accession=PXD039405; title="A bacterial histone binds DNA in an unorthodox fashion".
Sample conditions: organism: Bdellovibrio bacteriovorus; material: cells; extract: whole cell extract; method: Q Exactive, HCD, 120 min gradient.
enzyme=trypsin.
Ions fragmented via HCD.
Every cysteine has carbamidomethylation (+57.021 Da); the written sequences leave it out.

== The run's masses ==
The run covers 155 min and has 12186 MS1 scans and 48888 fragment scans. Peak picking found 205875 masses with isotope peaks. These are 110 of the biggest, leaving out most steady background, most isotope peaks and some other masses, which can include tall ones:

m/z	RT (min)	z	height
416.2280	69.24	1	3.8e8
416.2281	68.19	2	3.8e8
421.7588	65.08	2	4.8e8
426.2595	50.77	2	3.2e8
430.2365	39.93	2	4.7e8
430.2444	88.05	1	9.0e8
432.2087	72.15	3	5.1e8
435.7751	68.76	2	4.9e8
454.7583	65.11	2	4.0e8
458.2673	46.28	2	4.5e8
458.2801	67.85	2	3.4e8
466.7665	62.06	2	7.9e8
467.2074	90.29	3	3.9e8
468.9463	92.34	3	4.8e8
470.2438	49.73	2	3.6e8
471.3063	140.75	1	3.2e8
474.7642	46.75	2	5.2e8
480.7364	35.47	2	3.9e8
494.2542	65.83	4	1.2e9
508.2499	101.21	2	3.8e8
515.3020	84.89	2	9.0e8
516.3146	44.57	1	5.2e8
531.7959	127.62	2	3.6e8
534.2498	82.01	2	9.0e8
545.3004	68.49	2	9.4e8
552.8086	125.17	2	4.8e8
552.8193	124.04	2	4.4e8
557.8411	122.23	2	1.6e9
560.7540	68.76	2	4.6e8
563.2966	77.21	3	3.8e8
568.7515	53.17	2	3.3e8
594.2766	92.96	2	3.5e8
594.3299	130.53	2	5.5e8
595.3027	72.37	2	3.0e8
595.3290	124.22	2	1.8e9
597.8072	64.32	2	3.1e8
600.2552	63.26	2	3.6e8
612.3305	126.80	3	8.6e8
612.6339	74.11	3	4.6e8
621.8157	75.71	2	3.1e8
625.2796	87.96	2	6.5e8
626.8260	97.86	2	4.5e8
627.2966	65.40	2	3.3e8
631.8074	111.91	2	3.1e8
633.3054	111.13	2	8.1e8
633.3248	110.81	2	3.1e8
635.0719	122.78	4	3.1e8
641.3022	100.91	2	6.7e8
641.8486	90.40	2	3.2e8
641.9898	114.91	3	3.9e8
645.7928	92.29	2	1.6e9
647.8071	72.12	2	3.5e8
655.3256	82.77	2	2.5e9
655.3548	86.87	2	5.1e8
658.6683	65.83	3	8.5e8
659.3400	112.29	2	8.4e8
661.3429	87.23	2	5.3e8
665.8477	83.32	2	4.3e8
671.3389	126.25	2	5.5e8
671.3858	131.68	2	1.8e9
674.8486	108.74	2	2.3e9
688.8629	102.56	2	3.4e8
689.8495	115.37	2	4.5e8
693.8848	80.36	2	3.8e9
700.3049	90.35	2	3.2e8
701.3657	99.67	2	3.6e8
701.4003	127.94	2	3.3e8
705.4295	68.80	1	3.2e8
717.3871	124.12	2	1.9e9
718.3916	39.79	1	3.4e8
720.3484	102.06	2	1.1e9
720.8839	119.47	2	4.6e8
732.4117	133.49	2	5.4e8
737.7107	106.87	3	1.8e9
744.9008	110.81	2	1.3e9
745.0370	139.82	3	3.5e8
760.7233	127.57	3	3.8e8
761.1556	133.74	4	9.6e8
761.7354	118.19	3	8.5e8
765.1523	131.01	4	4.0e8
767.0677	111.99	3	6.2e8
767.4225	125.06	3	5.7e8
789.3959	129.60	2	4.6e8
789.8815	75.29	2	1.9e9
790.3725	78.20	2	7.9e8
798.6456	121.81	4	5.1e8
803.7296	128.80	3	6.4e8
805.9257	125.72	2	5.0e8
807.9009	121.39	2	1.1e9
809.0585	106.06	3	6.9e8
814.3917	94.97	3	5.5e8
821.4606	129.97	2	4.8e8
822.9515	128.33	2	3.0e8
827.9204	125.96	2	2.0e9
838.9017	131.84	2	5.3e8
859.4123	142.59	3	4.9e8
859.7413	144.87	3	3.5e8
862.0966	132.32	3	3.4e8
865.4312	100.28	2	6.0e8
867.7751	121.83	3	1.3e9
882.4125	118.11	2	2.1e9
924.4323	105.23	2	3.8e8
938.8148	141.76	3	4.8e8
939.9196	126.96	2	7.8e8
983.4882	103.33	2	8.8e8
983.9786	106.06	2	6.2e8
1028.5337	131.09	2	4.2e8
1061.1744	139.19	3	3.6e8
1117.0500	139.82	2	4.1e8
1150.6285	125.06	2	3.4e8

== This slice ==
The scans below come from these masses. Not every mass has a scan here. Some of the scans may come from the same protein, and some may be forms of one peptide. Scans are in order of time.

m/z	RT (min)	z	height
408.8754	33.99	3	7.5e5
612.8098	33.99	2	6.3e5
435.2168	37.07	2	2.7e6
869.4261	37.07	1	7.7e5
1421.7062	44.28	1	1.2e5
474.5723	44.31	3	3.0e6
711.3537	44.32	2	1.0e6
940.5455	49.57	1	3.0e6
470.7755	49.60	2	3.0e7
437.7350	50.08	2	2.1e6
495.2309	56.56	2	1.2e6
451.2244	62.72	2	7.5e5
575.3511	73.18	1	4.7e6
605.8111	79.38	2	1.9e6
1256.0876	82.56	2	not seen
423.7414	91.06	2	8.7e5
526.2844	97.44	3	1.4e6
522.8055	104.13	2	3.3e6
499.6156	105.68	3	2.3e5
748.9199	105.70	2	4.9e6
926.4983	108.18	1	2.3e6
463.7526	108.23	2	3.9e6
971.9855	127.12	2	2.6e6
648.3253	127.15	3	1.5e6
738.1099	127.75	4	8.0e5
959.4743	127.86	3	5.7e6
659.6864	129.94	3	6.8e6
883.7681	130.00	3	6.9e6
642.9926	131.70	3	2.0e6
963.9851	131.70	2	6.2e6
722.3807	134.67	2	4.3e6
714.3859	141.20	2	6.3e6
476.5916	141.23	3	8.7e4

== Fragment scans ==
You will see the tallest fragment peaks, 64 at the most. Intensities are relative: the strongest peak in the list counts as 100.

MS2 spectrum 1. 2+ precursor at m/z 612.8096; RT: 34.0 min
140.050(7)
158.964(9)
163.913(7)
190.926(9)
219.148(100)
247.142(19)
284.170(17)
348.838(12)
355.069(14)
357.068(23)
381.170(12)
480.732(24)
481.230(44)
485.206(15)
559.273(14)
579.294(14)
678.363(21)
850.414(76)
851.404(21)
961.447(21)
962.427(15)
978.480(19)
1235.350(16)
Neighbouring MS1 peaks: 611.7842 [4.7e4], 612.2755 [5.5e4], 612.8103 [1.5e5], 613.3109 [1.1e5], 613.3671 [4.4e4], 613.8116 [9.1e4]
First choice: FVQGDVASHHK
Assignment confidence: firm
From: Bacterial bifunctional deaminase-reductase C-terminal domain-containing protein (Bd1356, Q6MNA4)
Ions assigned: y2 at 284.170, y5 at 579.294, y6 at 678.363, y8 at 850.414, y9 at 978.480, b2 at 247.142, y9-NH3 at 961.447, y9-H2O++ at 480.732, y9-NH3++ at 481.230, a2 at 219.148

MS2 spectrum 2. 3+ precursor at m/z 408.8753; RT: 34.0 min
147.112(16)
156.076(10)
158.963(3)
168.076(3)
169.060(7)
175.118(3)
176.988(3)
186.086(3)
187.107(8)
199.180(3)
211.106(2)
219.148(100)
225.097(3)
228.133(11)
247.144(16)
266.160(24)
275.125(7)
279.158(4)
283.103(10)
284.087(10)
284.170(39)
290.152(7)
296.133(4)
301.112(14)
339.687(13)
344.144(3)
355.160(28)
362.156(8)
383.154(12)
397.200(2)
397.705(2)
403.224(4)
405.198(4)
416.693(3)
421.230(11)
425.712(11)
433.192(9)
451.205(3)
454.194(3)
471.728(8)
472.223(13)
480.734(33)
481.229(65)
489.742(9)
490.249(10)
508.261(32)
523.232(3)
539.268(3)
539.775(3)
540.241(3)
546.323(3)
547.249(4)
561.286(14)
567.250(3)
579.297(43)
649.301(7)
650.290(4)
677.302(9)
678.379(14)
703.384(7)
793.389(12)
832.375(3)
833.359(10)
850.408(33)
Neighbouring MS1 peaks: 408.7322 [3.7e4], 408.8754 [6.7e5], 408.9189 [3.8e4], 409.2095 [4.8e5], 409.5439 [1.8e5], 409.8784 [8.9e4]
Same neutral mass as scan 1, at another charge and at about the same time. Recurring here: that scan's b2, y2, y5 and y8.
First choice: FVQGDVASHHK
Assignment confidence: firm
From: Bacterial bifunctional deaminase-reductase C-terminal domain-containing protein (Bd1356, Q6MNA4)
Ions assigned: y1 at 147.112, y2 at 284.170, y3 at 421.230, y4 at 508.261, y5 at 579.297, y5++ at 290.152, y6++ at 339.687, y7 at 793.389, y7++ at 397.200, y8 at 850.408, y8++ at 425.712, y9++ at 489.742, y10++ at 539.268, b2 at 247.144, b5 at 547.249, y2-H2O at 266.160, y4-H2O at 490.249, y5-H2O at 561.286, y9-H2O++ at 480.734, y9-NH3++ at 481.229, a2 at 219.148, internal QG at 186.086, internal SH at 225.097, internal VQ at 228.133, internal HH at 275.125, internal ASH at 296.133, internal QGD at 301.112, internal SHH-H2O at 344.144, internal SHH at 362.156, internal ASHH at 433.192, y7++ isotope at 397.705

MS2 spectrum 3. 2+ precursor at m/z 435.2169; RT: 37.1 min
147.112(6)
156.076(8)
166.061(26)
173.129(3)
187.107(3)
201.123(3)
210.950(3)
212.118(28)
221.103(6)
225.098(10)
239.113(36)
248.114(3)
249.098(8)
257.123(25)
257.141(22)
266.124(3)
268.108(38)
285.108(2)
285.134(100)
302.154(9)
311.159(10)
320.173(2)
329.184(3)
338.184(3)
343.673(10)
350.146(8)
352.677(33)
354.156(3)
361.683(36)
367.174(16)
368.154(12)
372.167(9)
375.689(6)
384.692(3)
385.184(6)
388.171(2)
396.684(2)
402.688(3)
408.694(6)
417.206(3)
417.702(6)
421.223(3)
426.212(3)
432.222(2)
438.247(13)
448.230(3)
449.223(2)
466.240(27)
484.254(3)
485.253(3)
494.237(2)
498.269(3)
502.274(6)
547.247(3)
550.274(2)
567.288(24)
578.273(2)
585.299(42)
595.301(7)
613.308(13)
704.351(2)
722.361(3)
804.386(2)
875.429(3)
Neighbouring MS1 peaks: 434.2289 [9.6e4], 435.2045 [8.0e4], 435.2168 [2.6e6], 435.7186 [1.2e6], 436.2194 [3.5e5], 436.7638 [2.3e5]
First choice: FHSLQHT
Assignment confidence: firm
From: ABC transporter (B9G79_17505, A0A1Z3NCP7)
Ions assigned: y2 at 257.123, y3 at 385.184, y4 at 498.269, y5 at 585.299, y6 at 722.361, y6++ at 361.683, b2 at 285.134, b3 at 372.167, b4 at 485.253, b5 at 613.308, b6++ at 375.689, y2-H2O at 239.113, y3-H2O at 367.174, y3-NH3 at 368.154, y5-H2O at 567.288, y6-H2O at 704.351, y6-H2O++ at 352.677, b3-H2O at 354.156, b5-H2O at 595.301, a2 at 257.141, p-H2O++ at 426.212, internal SL-CO at 173.129, internal SL at 201.123, internal HS at 225.098, internal QH at 266.124, internal HSL-H2O at 320.173, internal SLQ at 329.184, internal HSL at 338.184, internal HSLQ at 466.240

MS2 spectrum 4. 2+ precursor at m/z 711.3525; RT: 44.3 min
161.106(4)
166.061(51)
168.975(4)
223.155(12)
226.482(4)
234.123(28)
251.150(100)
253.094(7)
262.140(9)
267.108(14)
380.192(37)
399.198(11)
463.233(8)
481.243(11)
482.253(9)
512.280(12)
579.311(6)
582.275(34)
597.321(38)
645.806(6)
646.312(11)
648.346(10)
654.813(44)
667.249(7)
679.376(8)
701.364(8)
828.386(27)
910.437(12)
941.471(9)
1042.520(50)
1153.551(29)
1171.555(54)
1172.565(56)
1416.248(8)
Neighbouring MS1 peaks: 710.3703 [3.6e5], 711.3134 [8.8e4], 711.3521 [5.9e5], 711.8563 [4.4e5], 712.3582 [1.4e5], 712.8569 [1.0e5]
First choice: IHETLSNDLHDK
Assignment confidence: firm
From: Mg2+ and Co2+ transporter (corB, Q6MP82)
Ions assigned: y2 at 262.140, y3 at 399.198, y4 at 512.280, y7 at 828.386, y8 at 941.471, y9 at 1042.520, y10 at 1171.555, y11++ at 654.813, b2 at 251.150, b3 at 380.192, b4 at 481.243, b8 at 910.437, y10-H2O at 1153.551, y11-H2O++ at 645.806, y11-NH3++ at 646.312, b4-H2O at 463.233, a2 at 223.155, internal HD at 253.094, internal HE at 267.108, y10 isotope at 1172.565

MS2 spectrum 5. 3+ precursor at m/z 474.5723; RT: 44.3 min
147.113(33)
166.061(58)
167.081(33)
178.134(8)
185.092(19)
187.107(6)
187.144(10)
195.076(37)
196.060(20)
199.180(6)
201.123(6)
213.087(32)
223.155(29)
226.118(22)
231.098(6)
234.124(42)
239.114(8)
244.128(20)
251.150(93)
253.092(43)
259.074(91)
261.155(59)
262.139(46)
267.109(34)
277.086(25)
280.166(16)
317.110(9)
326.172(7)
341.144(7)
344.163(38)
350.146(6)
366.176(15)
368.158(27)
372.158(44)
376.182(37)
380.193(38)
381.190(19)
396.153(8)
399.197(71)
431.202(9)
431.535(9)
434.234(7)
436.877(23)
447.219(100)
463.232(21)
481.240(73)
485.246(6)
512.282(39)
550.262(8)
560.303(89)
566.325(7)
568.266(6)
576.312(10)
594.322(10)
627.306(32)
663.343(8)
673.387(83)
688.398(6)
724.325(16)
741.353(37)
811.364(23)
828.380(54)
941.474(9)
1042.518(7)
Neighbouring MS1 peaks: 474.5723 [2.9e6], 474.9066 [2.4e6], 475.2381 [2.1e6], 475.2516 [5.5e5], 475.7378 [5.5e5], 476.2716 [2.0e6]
Same neutral mass as scan 4, at another charge and at about the same time. Recurring here: scan 4's b3, b4, y2, y3, y4, y7, y8 and y9.
First choice: IHETLSNDLHDK
Assignment confidence: firm
From: Mg2+ and Co2+ transporter (corB, Q6MP82)
Ions assigned: y1 at 147.113, y2 at 262.139, y3 at 399.197, y4 at 512.282, y5 at 627.306, y6 at 741.353, y7 at 828.380, y8 at 941.474, y9 at 1042.518, y11+++ at 436.877, b2 at 251.150, b3 at 380.193, b4 at 481.240, b5 at 594.322, y2-H2O at 244.128, y3-H2O at 381.190, y6-NH3 at 724.325, y7-NH3 at 811.364, b4-H2O at 463.232, b5-H2O at 576.312, b6-H2O at 663.343, a2 at 223.155, a5 at 566.325, internal SND at 317.110, internal HET-H2O at 350.146, internal DLH at 366.176, internal HET at 368.158
Apparently also in the isolation window: EM[+15.9949]IIADNK (2+), giving y2 at 261.155, b2 at 277.086, y3 at 376.182, y4 at 447.219, y5 at 560.303, y6 at 673.387

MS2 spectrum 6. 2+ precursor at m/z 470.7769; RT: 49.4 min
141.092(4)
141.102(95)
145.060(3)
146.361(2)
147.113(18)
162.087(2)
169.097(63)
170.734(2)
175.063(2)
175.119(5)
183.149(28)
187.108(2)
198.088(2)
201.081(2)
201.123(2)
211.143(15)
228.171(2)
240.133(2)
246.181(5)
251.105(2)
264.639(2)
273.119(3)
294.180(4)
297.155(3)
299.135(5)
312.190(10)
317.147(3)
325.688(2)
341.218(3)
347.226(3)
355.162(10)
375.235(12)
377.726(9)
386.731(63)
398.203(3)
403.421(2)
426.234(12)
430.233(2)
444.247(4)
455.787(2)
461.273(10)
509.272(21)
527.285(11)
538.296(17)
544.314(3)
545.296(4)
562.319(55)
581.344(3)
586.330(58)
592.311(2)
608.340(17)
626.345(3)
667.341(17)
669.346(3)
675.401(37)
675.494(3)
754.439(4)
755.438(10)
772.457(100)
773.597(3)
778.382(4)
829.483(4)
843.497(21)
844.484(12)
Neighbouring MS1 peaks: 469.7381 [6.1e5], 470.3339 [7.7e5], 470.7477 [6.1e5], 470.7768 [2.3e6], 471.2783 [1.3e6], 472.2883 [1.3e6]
First choice: PAPLTNTVK
Assignment confidence: good
From: Adventurous gliding motility protein R (aglR, Q6MPL4)
Ions assigned: y1 at 147.113, y2 at 246.181, y3 at 347.226, y4 at 461.273, y5 at 562.319, y6 at 675.401, y7 at 772.457, y7++ at 386.731, y8 at 843.497, b2 at 169.097, y2-H2O at 228.171, y4-NH3 at 444.247, y5-H2O at 544.314, y5-NH3 at 545.296, y7-H2O at 754.439, y7-H2O++ at 377.726, a2 at 141.102, internal PL-CO at 183.149, internal TV at 201.123, internal PL at 211.143, internal PLT-H2O at 294.180, internal TNT-H2O at 299.135, internal PLT at 312.190, internal TNT at 317.147, internal PLTN at 426.234, internal PLTNT at 527.285

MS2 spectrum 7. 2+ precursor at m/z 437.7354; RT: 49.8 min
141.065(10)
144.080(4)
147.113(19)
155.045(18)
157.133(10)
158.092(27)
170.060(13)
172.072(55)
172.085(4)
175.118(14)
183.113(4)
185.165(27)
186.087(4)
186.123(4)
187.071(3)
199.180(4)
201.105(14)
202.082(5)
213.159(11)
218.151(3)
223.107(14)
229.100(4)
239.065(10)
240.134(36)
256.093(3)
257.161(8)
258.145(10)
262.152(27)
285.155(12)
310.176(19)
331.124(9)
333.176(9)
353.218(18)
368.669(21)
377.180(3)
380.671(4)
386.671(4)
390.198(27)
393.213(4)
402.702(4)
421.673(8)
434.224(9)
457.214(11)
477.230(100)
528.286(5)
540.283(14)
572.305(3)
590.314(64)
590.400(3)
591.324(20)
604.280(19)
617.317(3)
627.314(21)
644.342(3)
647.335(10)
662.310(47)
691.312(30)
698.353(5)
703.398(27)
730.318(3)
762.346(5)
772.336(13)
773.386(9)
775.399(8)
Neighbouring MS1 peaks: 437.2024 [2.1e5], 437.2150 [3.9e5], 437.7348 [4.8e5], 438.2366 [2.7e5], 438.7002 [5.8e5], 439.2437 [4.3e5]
First choice: GNLLSGGEK
Assignment confidence: firm
From: ABC transporter (B9G79_17505, A0A1Z3NCP7)
Ions assigned: y1 at 147.113, y3 at 333.176, y4 at 390.198, y5 at 477.230, y6 at 590.314, y7 at 703.398, b2 at 172.072, b3 at 285.155, y2-H2O at 258.145, y6-H2O at 572.305, b2-NH3 at 155.045, a3 at 257.161, internal SGG at 202.082, internal SGGE at 331.124
Apparently also in the isolation window: NASFM[+15.9949]YK (2+), giving b2 at 186.087, y2 at 310.176, y3 at 457.214, y4 at 604.280, y5 at 691.312, y6 at 762.346

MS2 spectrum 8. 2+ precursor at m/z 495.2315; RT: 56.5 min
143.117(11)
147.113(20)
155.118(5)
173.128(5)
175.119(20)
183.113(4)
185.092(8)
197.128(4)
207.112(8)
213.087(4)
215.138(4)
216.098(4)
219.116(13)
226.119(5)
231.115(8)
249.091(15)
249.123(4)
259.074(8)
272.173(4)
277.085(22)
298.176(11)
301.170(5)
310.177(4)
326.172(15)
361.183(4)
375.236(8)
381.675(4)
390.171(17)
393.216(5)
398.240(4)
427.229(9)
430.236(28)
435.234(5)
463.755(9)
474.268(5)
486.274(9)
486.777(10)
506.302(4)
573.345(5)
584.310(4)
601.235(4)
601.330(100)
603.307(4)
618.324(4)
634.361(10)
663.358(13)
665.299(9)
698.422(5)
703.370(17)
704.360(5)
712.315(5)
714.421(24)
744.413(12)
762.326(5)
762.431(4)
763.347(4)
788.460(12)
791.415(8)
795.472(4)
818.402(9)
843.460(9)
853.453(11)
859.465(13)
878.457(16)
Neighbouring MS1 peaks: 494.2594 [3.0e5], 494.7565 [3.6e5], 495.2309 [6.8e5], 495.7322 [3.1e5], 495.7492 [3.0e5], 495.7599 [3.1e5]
First choice: TGDDPEVTR
Assignment confidence: speculative
From: a variant or close relative of Mg2+ and Co2+ transporter (corB, Q6MP82), if the peptide is right
Ions assigned: y1 at 175.119, y3 at 375.236, y5 at 601.330, y5++ at 301.170, y4-H2O at 486.274, y5-NH3 at 584.310, internal PEV at 326.172

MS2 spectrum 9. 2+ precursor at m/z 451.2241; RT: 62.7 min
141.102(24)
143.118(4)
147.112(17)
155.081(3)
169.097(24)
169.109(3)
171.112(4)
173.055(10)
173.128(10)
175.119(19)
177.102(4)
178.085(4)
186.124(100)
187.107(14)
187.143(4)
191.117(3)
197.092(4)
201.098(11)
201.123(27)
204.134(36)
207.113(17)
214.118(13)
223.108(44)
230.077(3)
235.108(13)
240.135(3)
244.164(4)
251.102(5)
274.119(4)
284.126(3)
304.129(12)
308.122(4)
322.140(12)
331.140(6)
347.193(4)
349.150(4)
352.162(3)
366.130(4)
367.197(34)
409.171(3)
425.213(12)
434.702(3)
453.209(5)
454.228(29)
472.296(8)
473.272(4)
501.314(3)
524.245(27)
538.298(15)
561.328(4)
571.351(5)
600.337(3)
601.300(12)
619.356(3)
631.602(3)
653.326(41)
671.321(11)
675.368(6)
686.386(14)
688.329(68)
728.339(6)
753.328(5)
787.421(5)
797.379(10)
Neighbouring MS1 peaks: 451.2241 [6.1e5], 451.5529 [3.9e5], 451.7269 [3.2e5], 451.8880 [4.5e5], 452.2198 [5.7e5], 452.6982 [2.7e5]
First choice: NVSFSYGK
Assignment confidence: firm
From: ABC transporter (B9G79_17505, A0A1Z3NCP7)
Ions assigned: y1 at 147.112, y2 at 204.134, y3 at 367.197, y4 at 454.228, y5 at 601.300, y6 at 688.329, b2 at 214.118, y2-NH3 at 187.107, b2-NH3 at 197.092, b3-NH3 at 284.126, a2 at 186.124, internal SF-CO at 207.113, internal SY-CO at 223.108, internal SF at 235.108, internal SY at 251.102, internal SFS-H2O at 304.129, internal SYG at 308.122, internal SFS at 322.140

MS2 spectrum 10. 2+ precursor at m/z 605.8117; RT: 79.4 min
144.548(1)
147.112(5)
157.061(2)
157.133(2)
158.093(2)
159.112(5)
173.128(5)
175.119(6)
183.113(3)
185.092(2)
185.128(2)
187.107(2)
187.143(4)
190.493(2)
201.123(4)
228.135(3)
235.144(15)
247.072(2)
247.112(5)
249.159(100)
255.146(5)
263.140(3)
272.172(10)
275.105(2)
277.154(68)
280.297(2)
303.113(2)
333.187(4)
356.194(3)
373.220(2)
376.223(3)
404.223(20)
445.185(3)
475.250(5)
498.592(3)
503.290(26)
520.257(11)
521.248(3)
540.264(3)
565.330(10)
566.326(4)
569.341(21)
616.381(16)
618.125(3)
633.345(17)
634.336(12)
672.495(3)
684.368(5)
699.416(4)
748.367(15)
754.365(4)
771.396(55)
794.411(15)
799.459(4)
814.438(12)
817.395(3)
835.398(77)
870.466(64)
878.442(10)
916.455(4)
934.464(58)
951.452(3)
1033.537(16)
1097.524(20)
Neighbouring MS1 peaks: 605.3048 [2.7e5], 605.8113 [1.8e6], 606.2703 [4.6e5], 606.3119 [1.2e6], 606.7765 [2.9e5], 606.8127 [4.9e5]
First choice: IYVSDIM[+15.9949]TPR
Assignment confidence: firm
From: Mg2+ and Co2+ transporter (corB, Q6MP82)
Ions assigned: y1 at 175.119, y2 at 272.172, y3 at 373.220, y4 at 520.257, y5 at 633.345, y6 at 748.367, y7 at 835.398, y8 at 934.464, y9 at 1097.524, b2 at 277.154, b3 at 376.223, y1-NH3 at 158.093, y2-NH3 at 255.146, y3-NH3 at 356.194, y5-CH4SO at 569.341, y6-CH4SO at 684.368, y7-CH4SO at 771.396, y7-H2O at 817.395, y8-CH4SO at 870.466, y8-H2O at 916.455, y9-CH4SO at 1033.537, y9-H2O++ at 540.264, a2 at 249.159, internal VS-CO at 159.112, internal VS at 187.107, internal YV-CO at 235.144, internal YV at 263.140

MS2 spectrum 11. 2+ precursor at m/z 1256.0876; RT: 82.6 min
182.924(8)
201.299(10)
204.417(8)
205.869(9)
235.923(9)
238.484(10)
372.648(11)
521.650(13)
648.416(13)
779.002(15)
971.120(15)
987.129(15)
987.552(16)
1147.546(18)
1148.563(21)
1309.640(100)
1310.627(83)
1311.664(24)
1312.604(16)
First choice: unidentified

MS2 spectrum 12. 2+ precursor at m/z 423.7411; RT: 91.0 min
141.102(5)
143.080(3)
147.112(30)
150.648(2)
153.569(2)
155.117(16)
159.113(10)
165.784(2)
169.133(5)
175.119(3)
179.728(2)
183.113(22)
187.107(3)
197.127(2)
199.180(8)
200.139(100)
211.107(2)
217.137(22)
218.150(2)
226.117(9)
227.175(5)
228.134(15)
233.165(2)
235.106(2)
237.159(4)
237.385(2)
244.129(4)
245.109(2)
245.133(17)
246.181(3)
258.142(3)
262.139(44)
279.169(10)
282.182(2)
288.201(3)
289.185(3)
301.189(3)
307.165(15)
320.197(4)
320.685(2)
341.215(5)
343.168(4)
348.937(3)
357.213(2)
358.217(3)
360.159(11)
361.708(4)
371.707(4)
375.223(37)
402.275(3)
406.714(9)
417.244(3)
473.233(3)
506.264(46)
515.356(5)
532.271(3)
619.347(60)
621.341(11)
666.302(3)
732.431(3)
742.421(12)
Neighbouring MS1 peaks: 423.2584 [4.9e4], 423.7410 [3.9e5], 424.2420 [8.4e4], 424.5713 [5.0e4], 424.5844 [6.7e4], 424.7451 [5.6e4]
First choice: NLLMLDK
Assignment confidence: firm
From: Mg2+ and Co2+ transporter (corB, Q6MP82)
Ions assigned: y1 at 147.112, y2 at 262.139, y3 at 375.223, y4 at 506.264, y5 at 619.347, y6 at 732.431, b2 at 228.134, b3 at 341.215, y2-H2O at 244.129, y2-NH3 at 245.109, y3-H2O at 357.213, b2-NH3 at 211.107, a2 at 200.139, internal LL-CO at 199.180, internal LM-CO at 217.137, internal LL at 227.175, internal LM at 245.133, internal LLM at 358.217, internal MLD at 360.159

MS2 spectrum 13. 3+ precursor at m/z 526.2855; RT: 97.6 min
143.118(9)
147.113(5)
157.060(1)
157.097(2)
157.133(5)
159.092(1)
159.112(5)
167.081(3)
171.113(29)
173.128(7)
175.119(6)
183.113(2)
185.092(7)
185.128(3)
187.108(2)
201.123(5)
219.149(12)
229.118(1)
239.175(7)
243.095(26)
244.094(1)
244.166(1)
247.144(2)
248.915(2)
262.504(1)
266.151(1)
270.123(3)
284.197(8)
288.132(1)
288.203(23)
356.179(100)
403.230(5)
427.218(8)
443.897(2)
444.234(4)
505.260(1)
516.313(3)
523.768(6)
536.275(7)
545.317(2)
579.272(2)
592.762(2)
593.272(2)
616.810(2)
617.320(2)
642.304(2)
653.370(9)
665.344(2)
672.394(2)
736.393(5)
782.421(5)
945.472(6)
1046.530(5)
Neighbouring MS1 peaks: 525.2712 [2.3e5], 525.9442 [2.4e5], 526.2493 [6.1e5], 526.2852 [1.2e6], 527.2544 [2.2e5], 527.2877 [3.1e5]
First choice: unidentified

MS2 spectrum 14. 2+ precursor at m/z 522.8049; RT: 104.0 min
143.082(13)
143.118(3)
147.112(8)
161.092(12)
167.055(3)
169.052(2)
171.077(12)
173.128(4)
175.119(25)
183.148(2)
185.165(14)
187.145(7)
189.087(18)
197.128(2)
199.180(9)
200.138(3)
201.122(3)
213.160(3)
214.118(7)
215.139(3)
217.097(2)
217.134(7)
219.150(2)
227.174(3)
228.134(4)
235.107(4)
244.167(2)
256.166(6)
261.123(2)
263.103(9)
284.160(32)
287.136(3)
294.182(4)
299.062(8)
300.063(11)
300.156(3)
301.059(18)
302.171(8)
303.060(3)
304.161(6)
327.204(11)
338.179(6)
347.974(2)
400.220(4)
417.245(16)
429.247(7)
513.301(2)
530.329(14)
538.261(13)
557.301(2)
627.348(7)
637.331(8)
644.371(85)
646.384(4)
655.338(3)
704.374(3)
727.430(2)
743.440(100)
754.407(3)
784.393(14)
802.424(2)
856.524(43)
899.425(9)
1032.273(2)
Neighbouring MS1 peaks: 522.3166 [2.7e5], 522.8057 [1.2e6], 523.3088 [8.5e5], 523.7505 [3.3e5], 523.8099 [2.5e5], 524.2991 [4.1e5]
First choice: STIVNLLER
Assignment confidence: firm
From: ABC transporter (B9G79_17505, A0A1Z3NCP7)
Ions assigned: y1 at 175.119, y2 at 304.161, y3 at 417.245, y4 at 530.329, y5 at 644.371, y6 at 743.440, y7 at 856.524, b2 at 189.087, b3 at 302.171, y2-NH3 at 287.136, y3-NH3 at 400.220, y4-NH3 at 513.301, y5-NH3 at 627.348, b2-H2O at 171.077, b3-H2O at 284.160, a2 at 161.092, internal IV-CO at 185.165, internal TI-CO at 187.145, internal TI-H2O at 197.128, internal LL-CO at 199.180, internal NL-CO at 200.138, internal IV at 213.160, internal VN at 214.118, internal TI at 215.139, internal LL at 227.174, internal NL at 228.134, internal IVN at 327.204
Apparently also in the isolation window: FDFVAEYR (2+), giving b2 at 263.103, y2 at 338.179, y4 at 538.261, y5 at 637.331, y6 at 784.393, y7 at 899.425

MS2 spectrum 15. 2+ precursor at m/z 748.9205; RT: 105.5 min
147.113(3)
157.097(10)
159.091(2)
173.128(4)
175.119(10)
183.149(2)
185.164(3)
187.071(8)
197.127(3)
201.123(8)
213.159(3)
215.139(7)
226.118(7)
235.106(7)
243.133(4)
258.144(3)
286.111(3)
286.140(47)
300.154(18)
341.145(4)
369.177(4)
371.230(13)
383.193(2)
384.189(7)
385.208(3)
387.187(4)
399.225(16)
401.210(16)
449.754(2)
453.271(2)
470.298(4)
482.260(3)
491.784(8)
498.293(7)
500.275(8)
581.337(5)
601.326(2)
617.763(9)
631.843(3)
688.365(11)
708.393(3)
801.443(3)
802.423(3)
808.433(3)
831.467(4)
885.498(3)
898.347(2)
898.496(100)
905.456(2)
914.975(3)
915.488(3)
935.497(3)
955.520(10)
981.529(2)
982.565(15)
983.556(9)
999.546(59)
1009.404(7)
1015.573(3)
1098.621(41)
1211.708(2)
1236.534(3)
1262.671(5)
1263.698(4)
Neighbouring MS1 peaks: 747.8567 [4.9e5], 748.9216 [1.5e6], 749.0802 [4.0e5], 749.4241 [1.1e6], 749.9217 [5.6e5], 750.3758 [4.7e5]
First choice: VGEIVTPISSIPER
Assignment confidence: firm
From: Mg2+ and Co2+ transporter (corB, Q6MP82)
Ions assigned: y1 at 175.119, y3 at 401.210, y5 at 601.326, y6 at 688.365, y7 at 801.443, y8 at 898.496, y8++ at 449.754, y9 at 999.546, y9++ at 500.275, y10 at 1098.621, y11 at 1211.708, b2 at 157.097, b3 at 286.140, b4 at 399.225, b5 at 498.293, b10 at 983.556, y3-NH3 at 384.189, y9-H2O at 981.529, b6-H2O at 581.337, a3 at 258.144, a4 at 371.230, a5 at 470.298, internal VT-CO at 173.128, internal IV-CO at 185.164, internal GE at 187.071, internal VT at 201.123, internal IV at 213.159, internal EI-CO at 215.139, internal EI at 243.133, internal GEI at 300.154, internal PISS at 385.208

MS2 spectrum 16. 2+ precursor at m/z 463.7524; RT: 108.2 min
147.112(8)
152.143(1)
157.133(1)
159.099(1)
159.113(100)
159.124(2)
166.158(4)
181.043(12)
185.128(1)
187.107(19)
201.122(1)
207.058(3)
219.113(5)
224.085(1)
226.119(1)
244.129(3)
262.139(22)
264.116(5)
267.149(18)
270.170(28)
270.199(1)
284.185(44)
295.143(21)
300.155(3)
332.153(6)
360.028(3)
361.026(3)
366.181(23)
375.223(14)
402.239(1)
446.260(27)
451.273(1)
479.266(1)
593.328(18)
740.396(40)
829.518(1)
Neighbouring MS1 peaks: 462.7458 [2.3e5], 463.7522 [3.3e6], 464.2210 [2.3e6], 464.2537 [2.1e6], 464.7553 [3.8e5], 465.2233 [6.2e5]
First choice: SVFFALDK
Assignment confidence: firm
From: Mg2+ and Co2+ transporter (corB, Q6MP82)
Ions assigned: y1 at 147.112, y2 at 262.139, y3 at 375.223, y4 at 446.260, y5 at 593.328, y6 at 740.396, b2 at 187.107, y2-H2O at 244.129, a2 at 159.113, internal AL-CO at 157.133, internal AL at 185.128, internal FA at 219.113, internal FF-CO at 267.149, internal FF at 295.143, internal ALD at 300.155, internal FFA at 366.181, internal FFAL at 479.266

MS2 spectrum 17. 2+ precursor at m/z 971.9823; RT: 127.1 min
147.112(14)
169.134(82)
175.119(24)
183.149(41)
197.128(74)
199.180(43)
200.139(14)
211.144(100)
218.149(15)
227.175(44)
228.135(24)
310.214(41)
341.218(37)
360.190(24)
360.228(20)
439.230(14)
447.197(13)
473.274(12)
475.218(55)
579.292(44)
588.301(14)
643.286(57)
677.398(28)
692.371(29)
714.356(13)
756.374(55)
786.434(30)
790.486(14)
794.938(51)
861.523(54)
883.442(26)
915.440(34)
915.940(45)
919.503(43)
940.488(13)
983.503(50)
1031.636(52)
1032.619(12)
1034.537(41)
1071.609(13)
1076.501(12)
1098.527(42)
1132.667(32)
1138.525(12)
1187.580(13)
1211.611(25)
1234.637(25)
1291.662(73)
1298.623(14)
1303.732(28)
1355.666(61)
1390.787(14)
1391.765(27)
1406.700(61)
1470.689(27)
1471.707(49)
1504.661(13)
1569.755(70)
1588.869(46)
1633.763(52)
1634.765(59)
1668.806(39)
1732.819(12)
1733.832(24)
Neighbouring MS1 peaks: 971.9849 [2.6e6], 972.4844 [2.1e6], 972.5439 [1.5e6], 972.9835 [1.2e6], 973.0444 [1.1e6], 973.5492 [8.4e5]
First choice: IPVYDGSLDNIIGM[+15.9949]TYR
Assignment confidence: firm
From: Mg2+ and Co2+ transporter (corB, Q6MP82)
Ions assigned: y1 at 175.119, y3 at 439.230, y5 at 643.286, y6 at 756.374, y8 at 983.503, y9 at 1098.527, y10 at 1211.611, y12 at 1355.666, y13 at 1470.689, y14 at 1633.763, y15 at 1732.819, y16++ at 915.440, b2 at 211.144, b3 at 310.214, b4 at 473.274, b5 at 588.301, b11 at 1187.580, y5-CH4SO at 579.292, y6-CH4SO at 692.371, y8-CH4SO at 919.503, y11-CH4SO at 1234.637, y12-CH4SO at 1291.662, y14-CH4SO at 1569.755, y16-CH4SO++ at 883.442, a2 at 183.149, internal NII at 341.218, internal PVY at 360.190, internal PVYD at 475.218, y16++ isotope at 915.940, y14 isotope at 1634.765, y15 isotope at 1733.832
Apparently also in the isolation window: IIEPTSGNTGIALAFVAAAK (2+), giving y1 at 147.112, y2 at 218.149, b2 at 227.175, y7 at 677.398, y8 at 790.486, y9 at 861.523, y12 at 1132.667, y14 at 1303.732, y17 at 1588.869

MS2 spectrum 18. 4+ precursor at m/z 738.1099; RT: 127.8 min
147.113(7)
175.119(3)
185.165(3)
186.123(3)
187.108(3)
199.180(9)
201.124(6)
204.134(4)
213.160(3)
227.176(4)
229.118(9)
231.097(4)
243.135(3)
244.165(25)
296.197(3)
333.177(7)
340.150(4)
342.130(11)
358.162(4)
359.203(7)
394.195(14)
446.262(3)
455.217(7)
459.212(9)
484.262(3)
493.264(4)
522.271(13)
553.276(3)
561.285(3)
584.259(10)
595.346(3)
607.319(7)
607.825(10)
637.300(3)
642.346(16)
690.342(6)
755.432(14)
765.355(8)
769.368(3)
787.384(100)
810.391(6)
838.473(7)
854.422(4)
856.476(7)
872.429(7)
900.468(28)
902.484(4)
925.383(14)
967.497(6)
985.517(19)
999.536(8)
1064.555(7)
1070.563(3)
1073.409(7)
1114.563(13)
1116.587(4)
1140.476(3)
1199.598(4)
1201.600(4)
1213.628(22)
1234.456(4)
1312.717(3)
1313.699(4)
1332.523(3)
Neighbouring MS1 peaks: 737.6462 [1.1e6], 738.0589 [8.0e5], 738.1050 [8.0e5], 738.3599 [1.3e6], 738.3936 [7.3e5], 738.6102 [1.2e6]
First choice: EDIPAM[+15.9949]AKLAN[+0.9840]AHDFIMKTPQGYQSR
Assignment confidence: tentative
From: ABC transporter (B9G79_17505, A0A1Z3NCP7), if the peptide is right
Ions assigned: y1 at 175.119, y4 at 553.276, y9 at 1064.555, y14++ at 854.422, b3 at 358.162, b4 at 455.217, b8 at 872.429, b9 at 985.517, b9++ at 493.264, b13++ at 690.342, b3-H2O at 340.150, b9-H2O at 967.497, b9-H2O++ at 484.262

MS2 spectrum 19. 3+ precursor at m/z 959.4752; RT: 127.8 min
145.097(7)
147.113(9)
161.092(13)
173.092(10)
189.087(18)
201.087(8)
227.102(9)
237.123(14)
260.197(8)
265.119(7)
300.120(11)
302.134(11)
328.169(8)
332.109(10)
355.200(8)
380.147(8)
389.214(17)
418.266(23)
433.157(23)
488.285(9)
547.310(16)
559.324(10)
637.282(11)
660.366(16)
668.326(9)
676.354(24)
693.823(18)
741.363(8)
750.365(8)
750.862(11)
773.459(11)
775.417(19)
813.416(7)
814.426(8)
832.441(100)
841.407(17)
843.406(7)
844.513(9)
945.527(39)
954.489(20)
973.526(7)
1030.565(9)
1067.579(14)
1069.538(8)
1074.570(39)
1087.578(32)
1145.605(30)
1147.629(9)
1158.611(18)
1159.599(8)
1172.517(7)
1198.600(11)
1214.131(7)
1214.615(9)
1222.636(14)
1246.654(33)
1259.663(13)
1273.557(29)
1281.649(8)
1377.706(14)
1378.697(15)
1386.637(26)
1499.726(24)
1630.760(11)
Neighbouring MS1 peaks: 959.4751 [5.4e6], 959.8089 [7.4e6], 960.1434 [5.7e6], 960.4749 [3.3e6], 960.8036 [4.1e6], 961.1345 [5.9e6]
First choice: TSEDPEVTREEILMTAEIGVEEGTLK
Assignment confidence: firm
From: Mg2+ and Co2+ transporter (corB, Q6MP82)
Ions assigned: y1 at 147.113, y2 at 260.197, y4 at 418.266, y5 at 547.310, y6 at 676.354, y7 at 775.417, y8 at 832.441, y9 at 945.527, y10 at 1074.570, y11 at 1145.605, y12 at 1246.654, y13 at 1377.706, y22++ at 1222.636, b2 at 189.087, b4 at 433.157, b11 at 1273.557, b11++ at 637.282, b12 at 1386.637, b12++ at 693.823, b13 at 1499.726, b13++ at 750.365, b14 at 1630.760, y8-H2O at 814.426, y22-NH3++ at 1214.131, b3-H2O at 300.120, b13-H2O++ at 741.363, a2 at 161.092, internal TA-CO at 145.097, internal TA at 173.092, internal AE at 201.087, internal PE at 227.102, internal TAE at 302.134, internal SED at 332.109, b13++ isotope at 750.862

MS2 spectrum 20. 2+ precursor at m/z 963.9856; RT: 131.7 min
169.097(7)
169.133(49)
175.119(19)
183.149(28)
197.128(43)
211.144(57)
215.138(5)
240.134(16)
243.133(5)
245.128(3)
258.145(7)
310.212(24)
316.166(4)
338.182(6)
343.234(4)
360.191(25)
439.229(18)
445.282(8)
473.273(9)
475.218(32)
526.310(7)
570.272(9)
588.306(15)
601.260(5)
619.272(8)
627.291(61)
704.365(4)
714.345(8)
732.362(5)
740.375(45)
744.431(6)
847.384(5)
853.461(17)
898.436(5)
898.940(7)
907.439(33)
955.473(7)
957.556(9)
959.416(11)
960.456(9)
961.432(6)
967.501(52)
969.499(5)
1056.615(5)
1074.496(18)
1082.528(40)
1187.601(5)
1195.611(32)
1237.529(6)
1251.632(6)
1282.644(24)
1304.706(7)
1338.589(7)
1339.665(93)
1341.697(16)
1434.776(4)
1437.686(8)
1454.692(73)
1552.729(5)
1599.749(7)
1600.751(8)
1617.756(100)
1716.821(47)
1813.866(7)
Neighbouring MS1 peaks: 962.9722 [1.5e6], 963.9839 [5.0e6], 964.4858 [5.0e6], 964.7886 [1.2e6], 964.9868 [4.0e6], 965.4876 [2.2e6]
Against scan 17, the neutral mass is about 15.99 Da lighter. The peaks in common include that scan's b2, b3, b4, b5, b11, y1 and y3. Shifted by that mass: that scan's y5 to 627.291, y6 to 740.375, y8 to 967.501, y9 to 1082.528, y10 to 1195.611.
First choice: IPVYDGSLDNIIGMTYR
Assignment confidence: firm
From: Mg2+ and Co2+ transporter (corB, Q6MP82)
Ions assigned: y1 at 175.119, y2 at 338.182, y3 at 439.229, y4 at 570.272, y5 at 627.291, y6 at 740.375, y7 at 853.461, y8 at 967.501, y9 at 1082.528, y10 at 1195.611, y11 at 1282.644, y12 at 1339.665, y13 at 1454.692, y14 at 1617.756, y15 at 1716.821, y16 at 1813.866, y16++ at 907.439, b2 at 211.144, b3 at 310.212, b4 at 473.273, b5 at 588.306, b9 at 960.456, b11 at 1187.601, y14-H2O at 1599.749, y16-H2O++ at 898.436, b7-H2O at 714.345, a2 at 183.149, a4 at 445.282, p-NH3++ at 955.473, internal PV-CO at 169.133, internal PV at 197.128, internal GSL-H2O at 240.134, internal GSL at 258.145, internal PVY at 360.191, internal PVYD at 475.218, internal PVYDGS at 619.272, y16-H2O++ isotope at 898.940, y14-H2O isotope at 1600.751

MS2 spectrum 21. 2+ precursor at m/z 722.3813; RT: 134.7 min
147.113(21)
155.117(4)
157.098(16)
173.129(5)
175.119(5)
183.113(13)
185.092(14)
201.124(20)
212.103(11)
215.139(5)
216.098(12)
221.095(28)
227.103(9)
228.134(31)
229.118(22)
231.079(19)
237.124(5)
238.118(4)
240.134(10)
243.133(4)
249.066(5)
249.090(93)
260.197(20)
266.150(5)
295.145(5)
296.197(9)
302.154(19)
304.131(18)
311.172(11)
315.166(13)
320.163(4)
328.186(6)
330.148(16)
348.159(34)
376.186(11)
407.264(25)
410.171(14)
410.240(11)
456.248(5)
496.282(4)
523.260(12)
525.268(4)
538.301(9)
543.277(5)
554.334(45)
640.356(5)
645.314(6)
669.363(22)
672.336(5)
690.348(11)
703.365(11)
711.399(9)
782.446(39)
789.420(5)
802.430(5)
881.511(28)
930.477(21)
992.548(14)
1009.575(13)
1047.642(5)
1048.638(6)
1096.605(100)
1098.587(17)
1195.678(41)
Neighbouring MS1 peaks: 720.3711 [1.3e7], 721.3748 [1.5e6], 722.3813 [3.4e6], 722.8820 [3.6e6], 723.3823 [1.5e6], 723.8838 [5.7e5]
First choice: M[+15.9949]TVSQVLDFFIK
Assignment confidence: firm
From: Mg2+ and Co2+ transporter (corB, Q6MP82)
Ions assigned: y1 at 147.113, y2 at 260.197, y3 at 407.264, y4 at 554.334, y5 at 669.363, y6 at 782.446, y7 at 881.511, y8 at 1009.575, y9 at 1096.605, y10 at 1195.678, b2 at 249.090, b3 at 348.159, y8-NH3 at 992.548, y8-H2O++ at 496.282, y11-NH3++ at 640.356, b2-CH4SO at 185.092, b2-H2O at 231.079, b3-H2O at 330.148, b7-CH4SO at 711.399, a2 at 221.095, a3 at 320.163, internal TV-CO at 173.129, internal TV-H2O at 183.113, internal TV at 201.124, internal SQ at 216.098, internal QV at 228.134, internal LD at 229.118, internal FF at 295.145, internal VSQ at 315.166, internal VLD at 328.186, internal LDF at 376.186, internal DFF at 410.171, internal QVLD at 456.248

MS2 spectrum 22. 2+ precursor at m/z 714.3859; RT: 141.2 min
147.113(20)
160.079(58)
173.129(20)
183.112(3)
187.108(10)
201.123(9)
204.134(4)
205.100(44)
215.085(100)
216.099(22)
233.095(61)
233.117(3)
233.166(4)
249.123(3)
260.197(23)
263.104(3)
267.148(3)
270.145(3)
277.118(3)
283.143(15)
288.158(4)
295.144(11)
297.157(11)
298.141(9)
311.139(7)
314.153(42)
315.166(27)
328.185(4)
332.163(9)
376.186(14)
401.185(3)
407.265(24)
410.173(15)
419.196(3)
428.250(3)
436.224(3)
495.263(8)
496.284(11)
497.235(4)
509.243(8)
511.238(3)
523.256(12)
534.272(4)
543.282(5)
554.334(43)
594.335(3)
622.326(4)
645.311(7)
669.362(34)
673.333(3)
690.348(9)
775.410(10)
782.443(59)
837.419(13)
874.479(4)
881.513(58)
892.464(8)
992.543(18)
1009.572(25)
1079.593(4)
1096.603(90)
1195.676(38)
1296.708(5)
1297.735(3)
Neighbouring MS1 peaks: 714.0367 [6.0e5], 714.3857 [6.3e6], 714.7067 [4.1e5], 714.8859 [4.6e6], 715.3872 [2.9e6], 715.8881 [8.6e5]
Relative to scan 21, the neutral mass is about 15.99 Da lighter. The peaks in common include that scan's y3, y4, y5, y6, y7, y8, y9 and y10. Shifted by that mass: scan 21's b2 to 233.095, b3 to 332.163.
First choice: MTVSQVLDFFIK
Assignment confidence: firm
From: Mg2+ and Co2+ transporter (corB, Q6MP82)
Ions assigned: y1 at 147.113, y2 at 260.197, y3 at 407.265, y4 at 554.334, y5 at 669.362, y6 at 782.443, y7 at 881.513, y8 at 1009.572, y9 at 1096.603, y10 at 1195.676, y11 at 1296.708, b2 at 233.095, b3 at 332.163, b4 at 419.196, y8-NH3 at 992.543, y8-H2O++ at 496.284, b2-H2O at 215.085, b3-H2O at 314.153, b4-H2O at 401.185, a2 at 205.100, internal TV-CO at 173.129, internal TV-H2O at 183.112, internal VS at 187.108, internal TV at 201.123, internal SQ at 216.099, internal DF at 263.104, internal FF-CO at 267.148, internal FF at 295.144, internal VSQ-H2O at 297.157, internal VSQ at 315.166, internal VLD at 328.185, internal LDF at 376.186, internal DFF at 410.173, internal SQVL at 428.250, internal LDFF at 523.256

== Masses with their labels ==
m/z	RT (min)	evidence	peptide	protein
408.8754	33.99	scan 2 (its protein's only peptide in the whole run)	FVQGDVASHHK	Bacterial bifunctional deaminase-reductase C-terminal domain-containing protein (Q6MNA4) (rests on one peptide)
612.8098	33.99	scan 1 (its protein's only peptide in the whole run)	FVQGDVASHHK	Bacterial bifunctional deaminase-reductase C-terminal domain-containing protein (Q6MNA4) (rests on one peptide)
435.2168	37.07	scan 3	FHSLQHT	ABC transporter (A0A1Z3NCP7)
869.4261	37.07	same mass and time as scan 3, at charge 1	FHSLQHT	ABC transporter (A0A1Z3NCP7)
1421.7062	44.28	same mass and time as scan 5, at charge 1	IHETLSNDLHDK	corB
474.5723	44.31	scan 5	IHETLSNDLHDK	corB
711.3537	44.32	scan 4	IHETLSNDLHDK	corB
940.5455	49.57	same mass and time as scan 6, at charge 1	PAPLTNTVK	aglR
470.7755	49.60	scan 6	PAPLTNTVK	aglR
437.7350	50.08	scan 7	GNLLSGGEK	ABC transporter (A0A1Z3NCP7)
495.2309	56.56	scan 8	TGDDPEVTR (only a guess)	a variant or close relative of corB, if the peptide is right
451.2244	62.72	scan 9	NVSFSYGK	ABC transporter (A0A1Z3NCP7)
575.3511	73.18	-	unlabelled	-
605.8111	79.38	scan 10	IYVSDIM[+15.9949]TPR	corB
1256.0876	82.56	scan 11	unlabelled	-
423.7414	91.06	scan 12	NLLMLDK	corB
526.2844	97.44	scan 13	unlabelled	-
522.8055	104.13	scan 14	STIVNLLER	ABC transporter (A0A1Z3NCP7)
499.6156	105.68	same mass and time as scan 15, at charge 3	VGEIVTPISSIPER	corB
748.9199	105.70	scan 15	VGEIVTPISSIPER	corB
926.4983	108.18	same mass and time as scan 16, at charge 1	SVFFALDK	corB
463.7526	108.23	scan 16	SVFFALDK	corB
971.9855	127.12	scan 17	IPVYDGSLDNIIGM[+15.9949]TYR	corB
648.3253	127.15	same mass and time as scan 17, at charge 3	IPVYDGSLDNIIGM[+15.9949]TYR	corB
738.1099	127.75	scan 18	EDIPAM[+15.9949]AKLAN[+0.9840]AHDFIMKTPQGYQSR (uncertain)	ABC transporter (A0A1Z3NCP7), if the peptide is right
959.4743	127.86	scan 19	TSEDPEVTREEILMTAEIGVEEGTLK	corB
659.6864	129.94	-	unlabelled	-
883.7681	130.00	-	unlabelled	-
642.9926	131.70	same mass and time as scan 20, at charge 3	IPVYDGSLDNIIGMTYR	corB
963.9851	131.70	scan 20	IPVYDGSLDNIIGMTYR	corB
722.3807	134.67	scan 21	M[+15.9949]TVSQVLDFFIK	corB
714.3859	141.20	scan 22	MTVSQVLDFFIK	corB
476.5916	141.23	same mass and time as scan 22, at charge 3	MTVSQVLDFFIK	corB

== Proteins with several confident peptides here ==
- Scans 3, 7, 9 and 14: 4 peptides of ABC transporter (B9G79_17505, A0A1Z3NCP7). These scans cover residues 341-348, 376-384, 470-478 and 567-573 of its 573 residues. Scan 18 may belong here too.
- Scans 4, 5, 10, 12, 15, 16, 17, 19, 20, 21 and 22: 8 peptides of Mg2+ and Co2+ transporter (corB, Q6MP82). These scans cover residues 151-176, 185-209, 228-244, 247-258 and 260-285 of its 346 residues. Scan 8 may belong here too.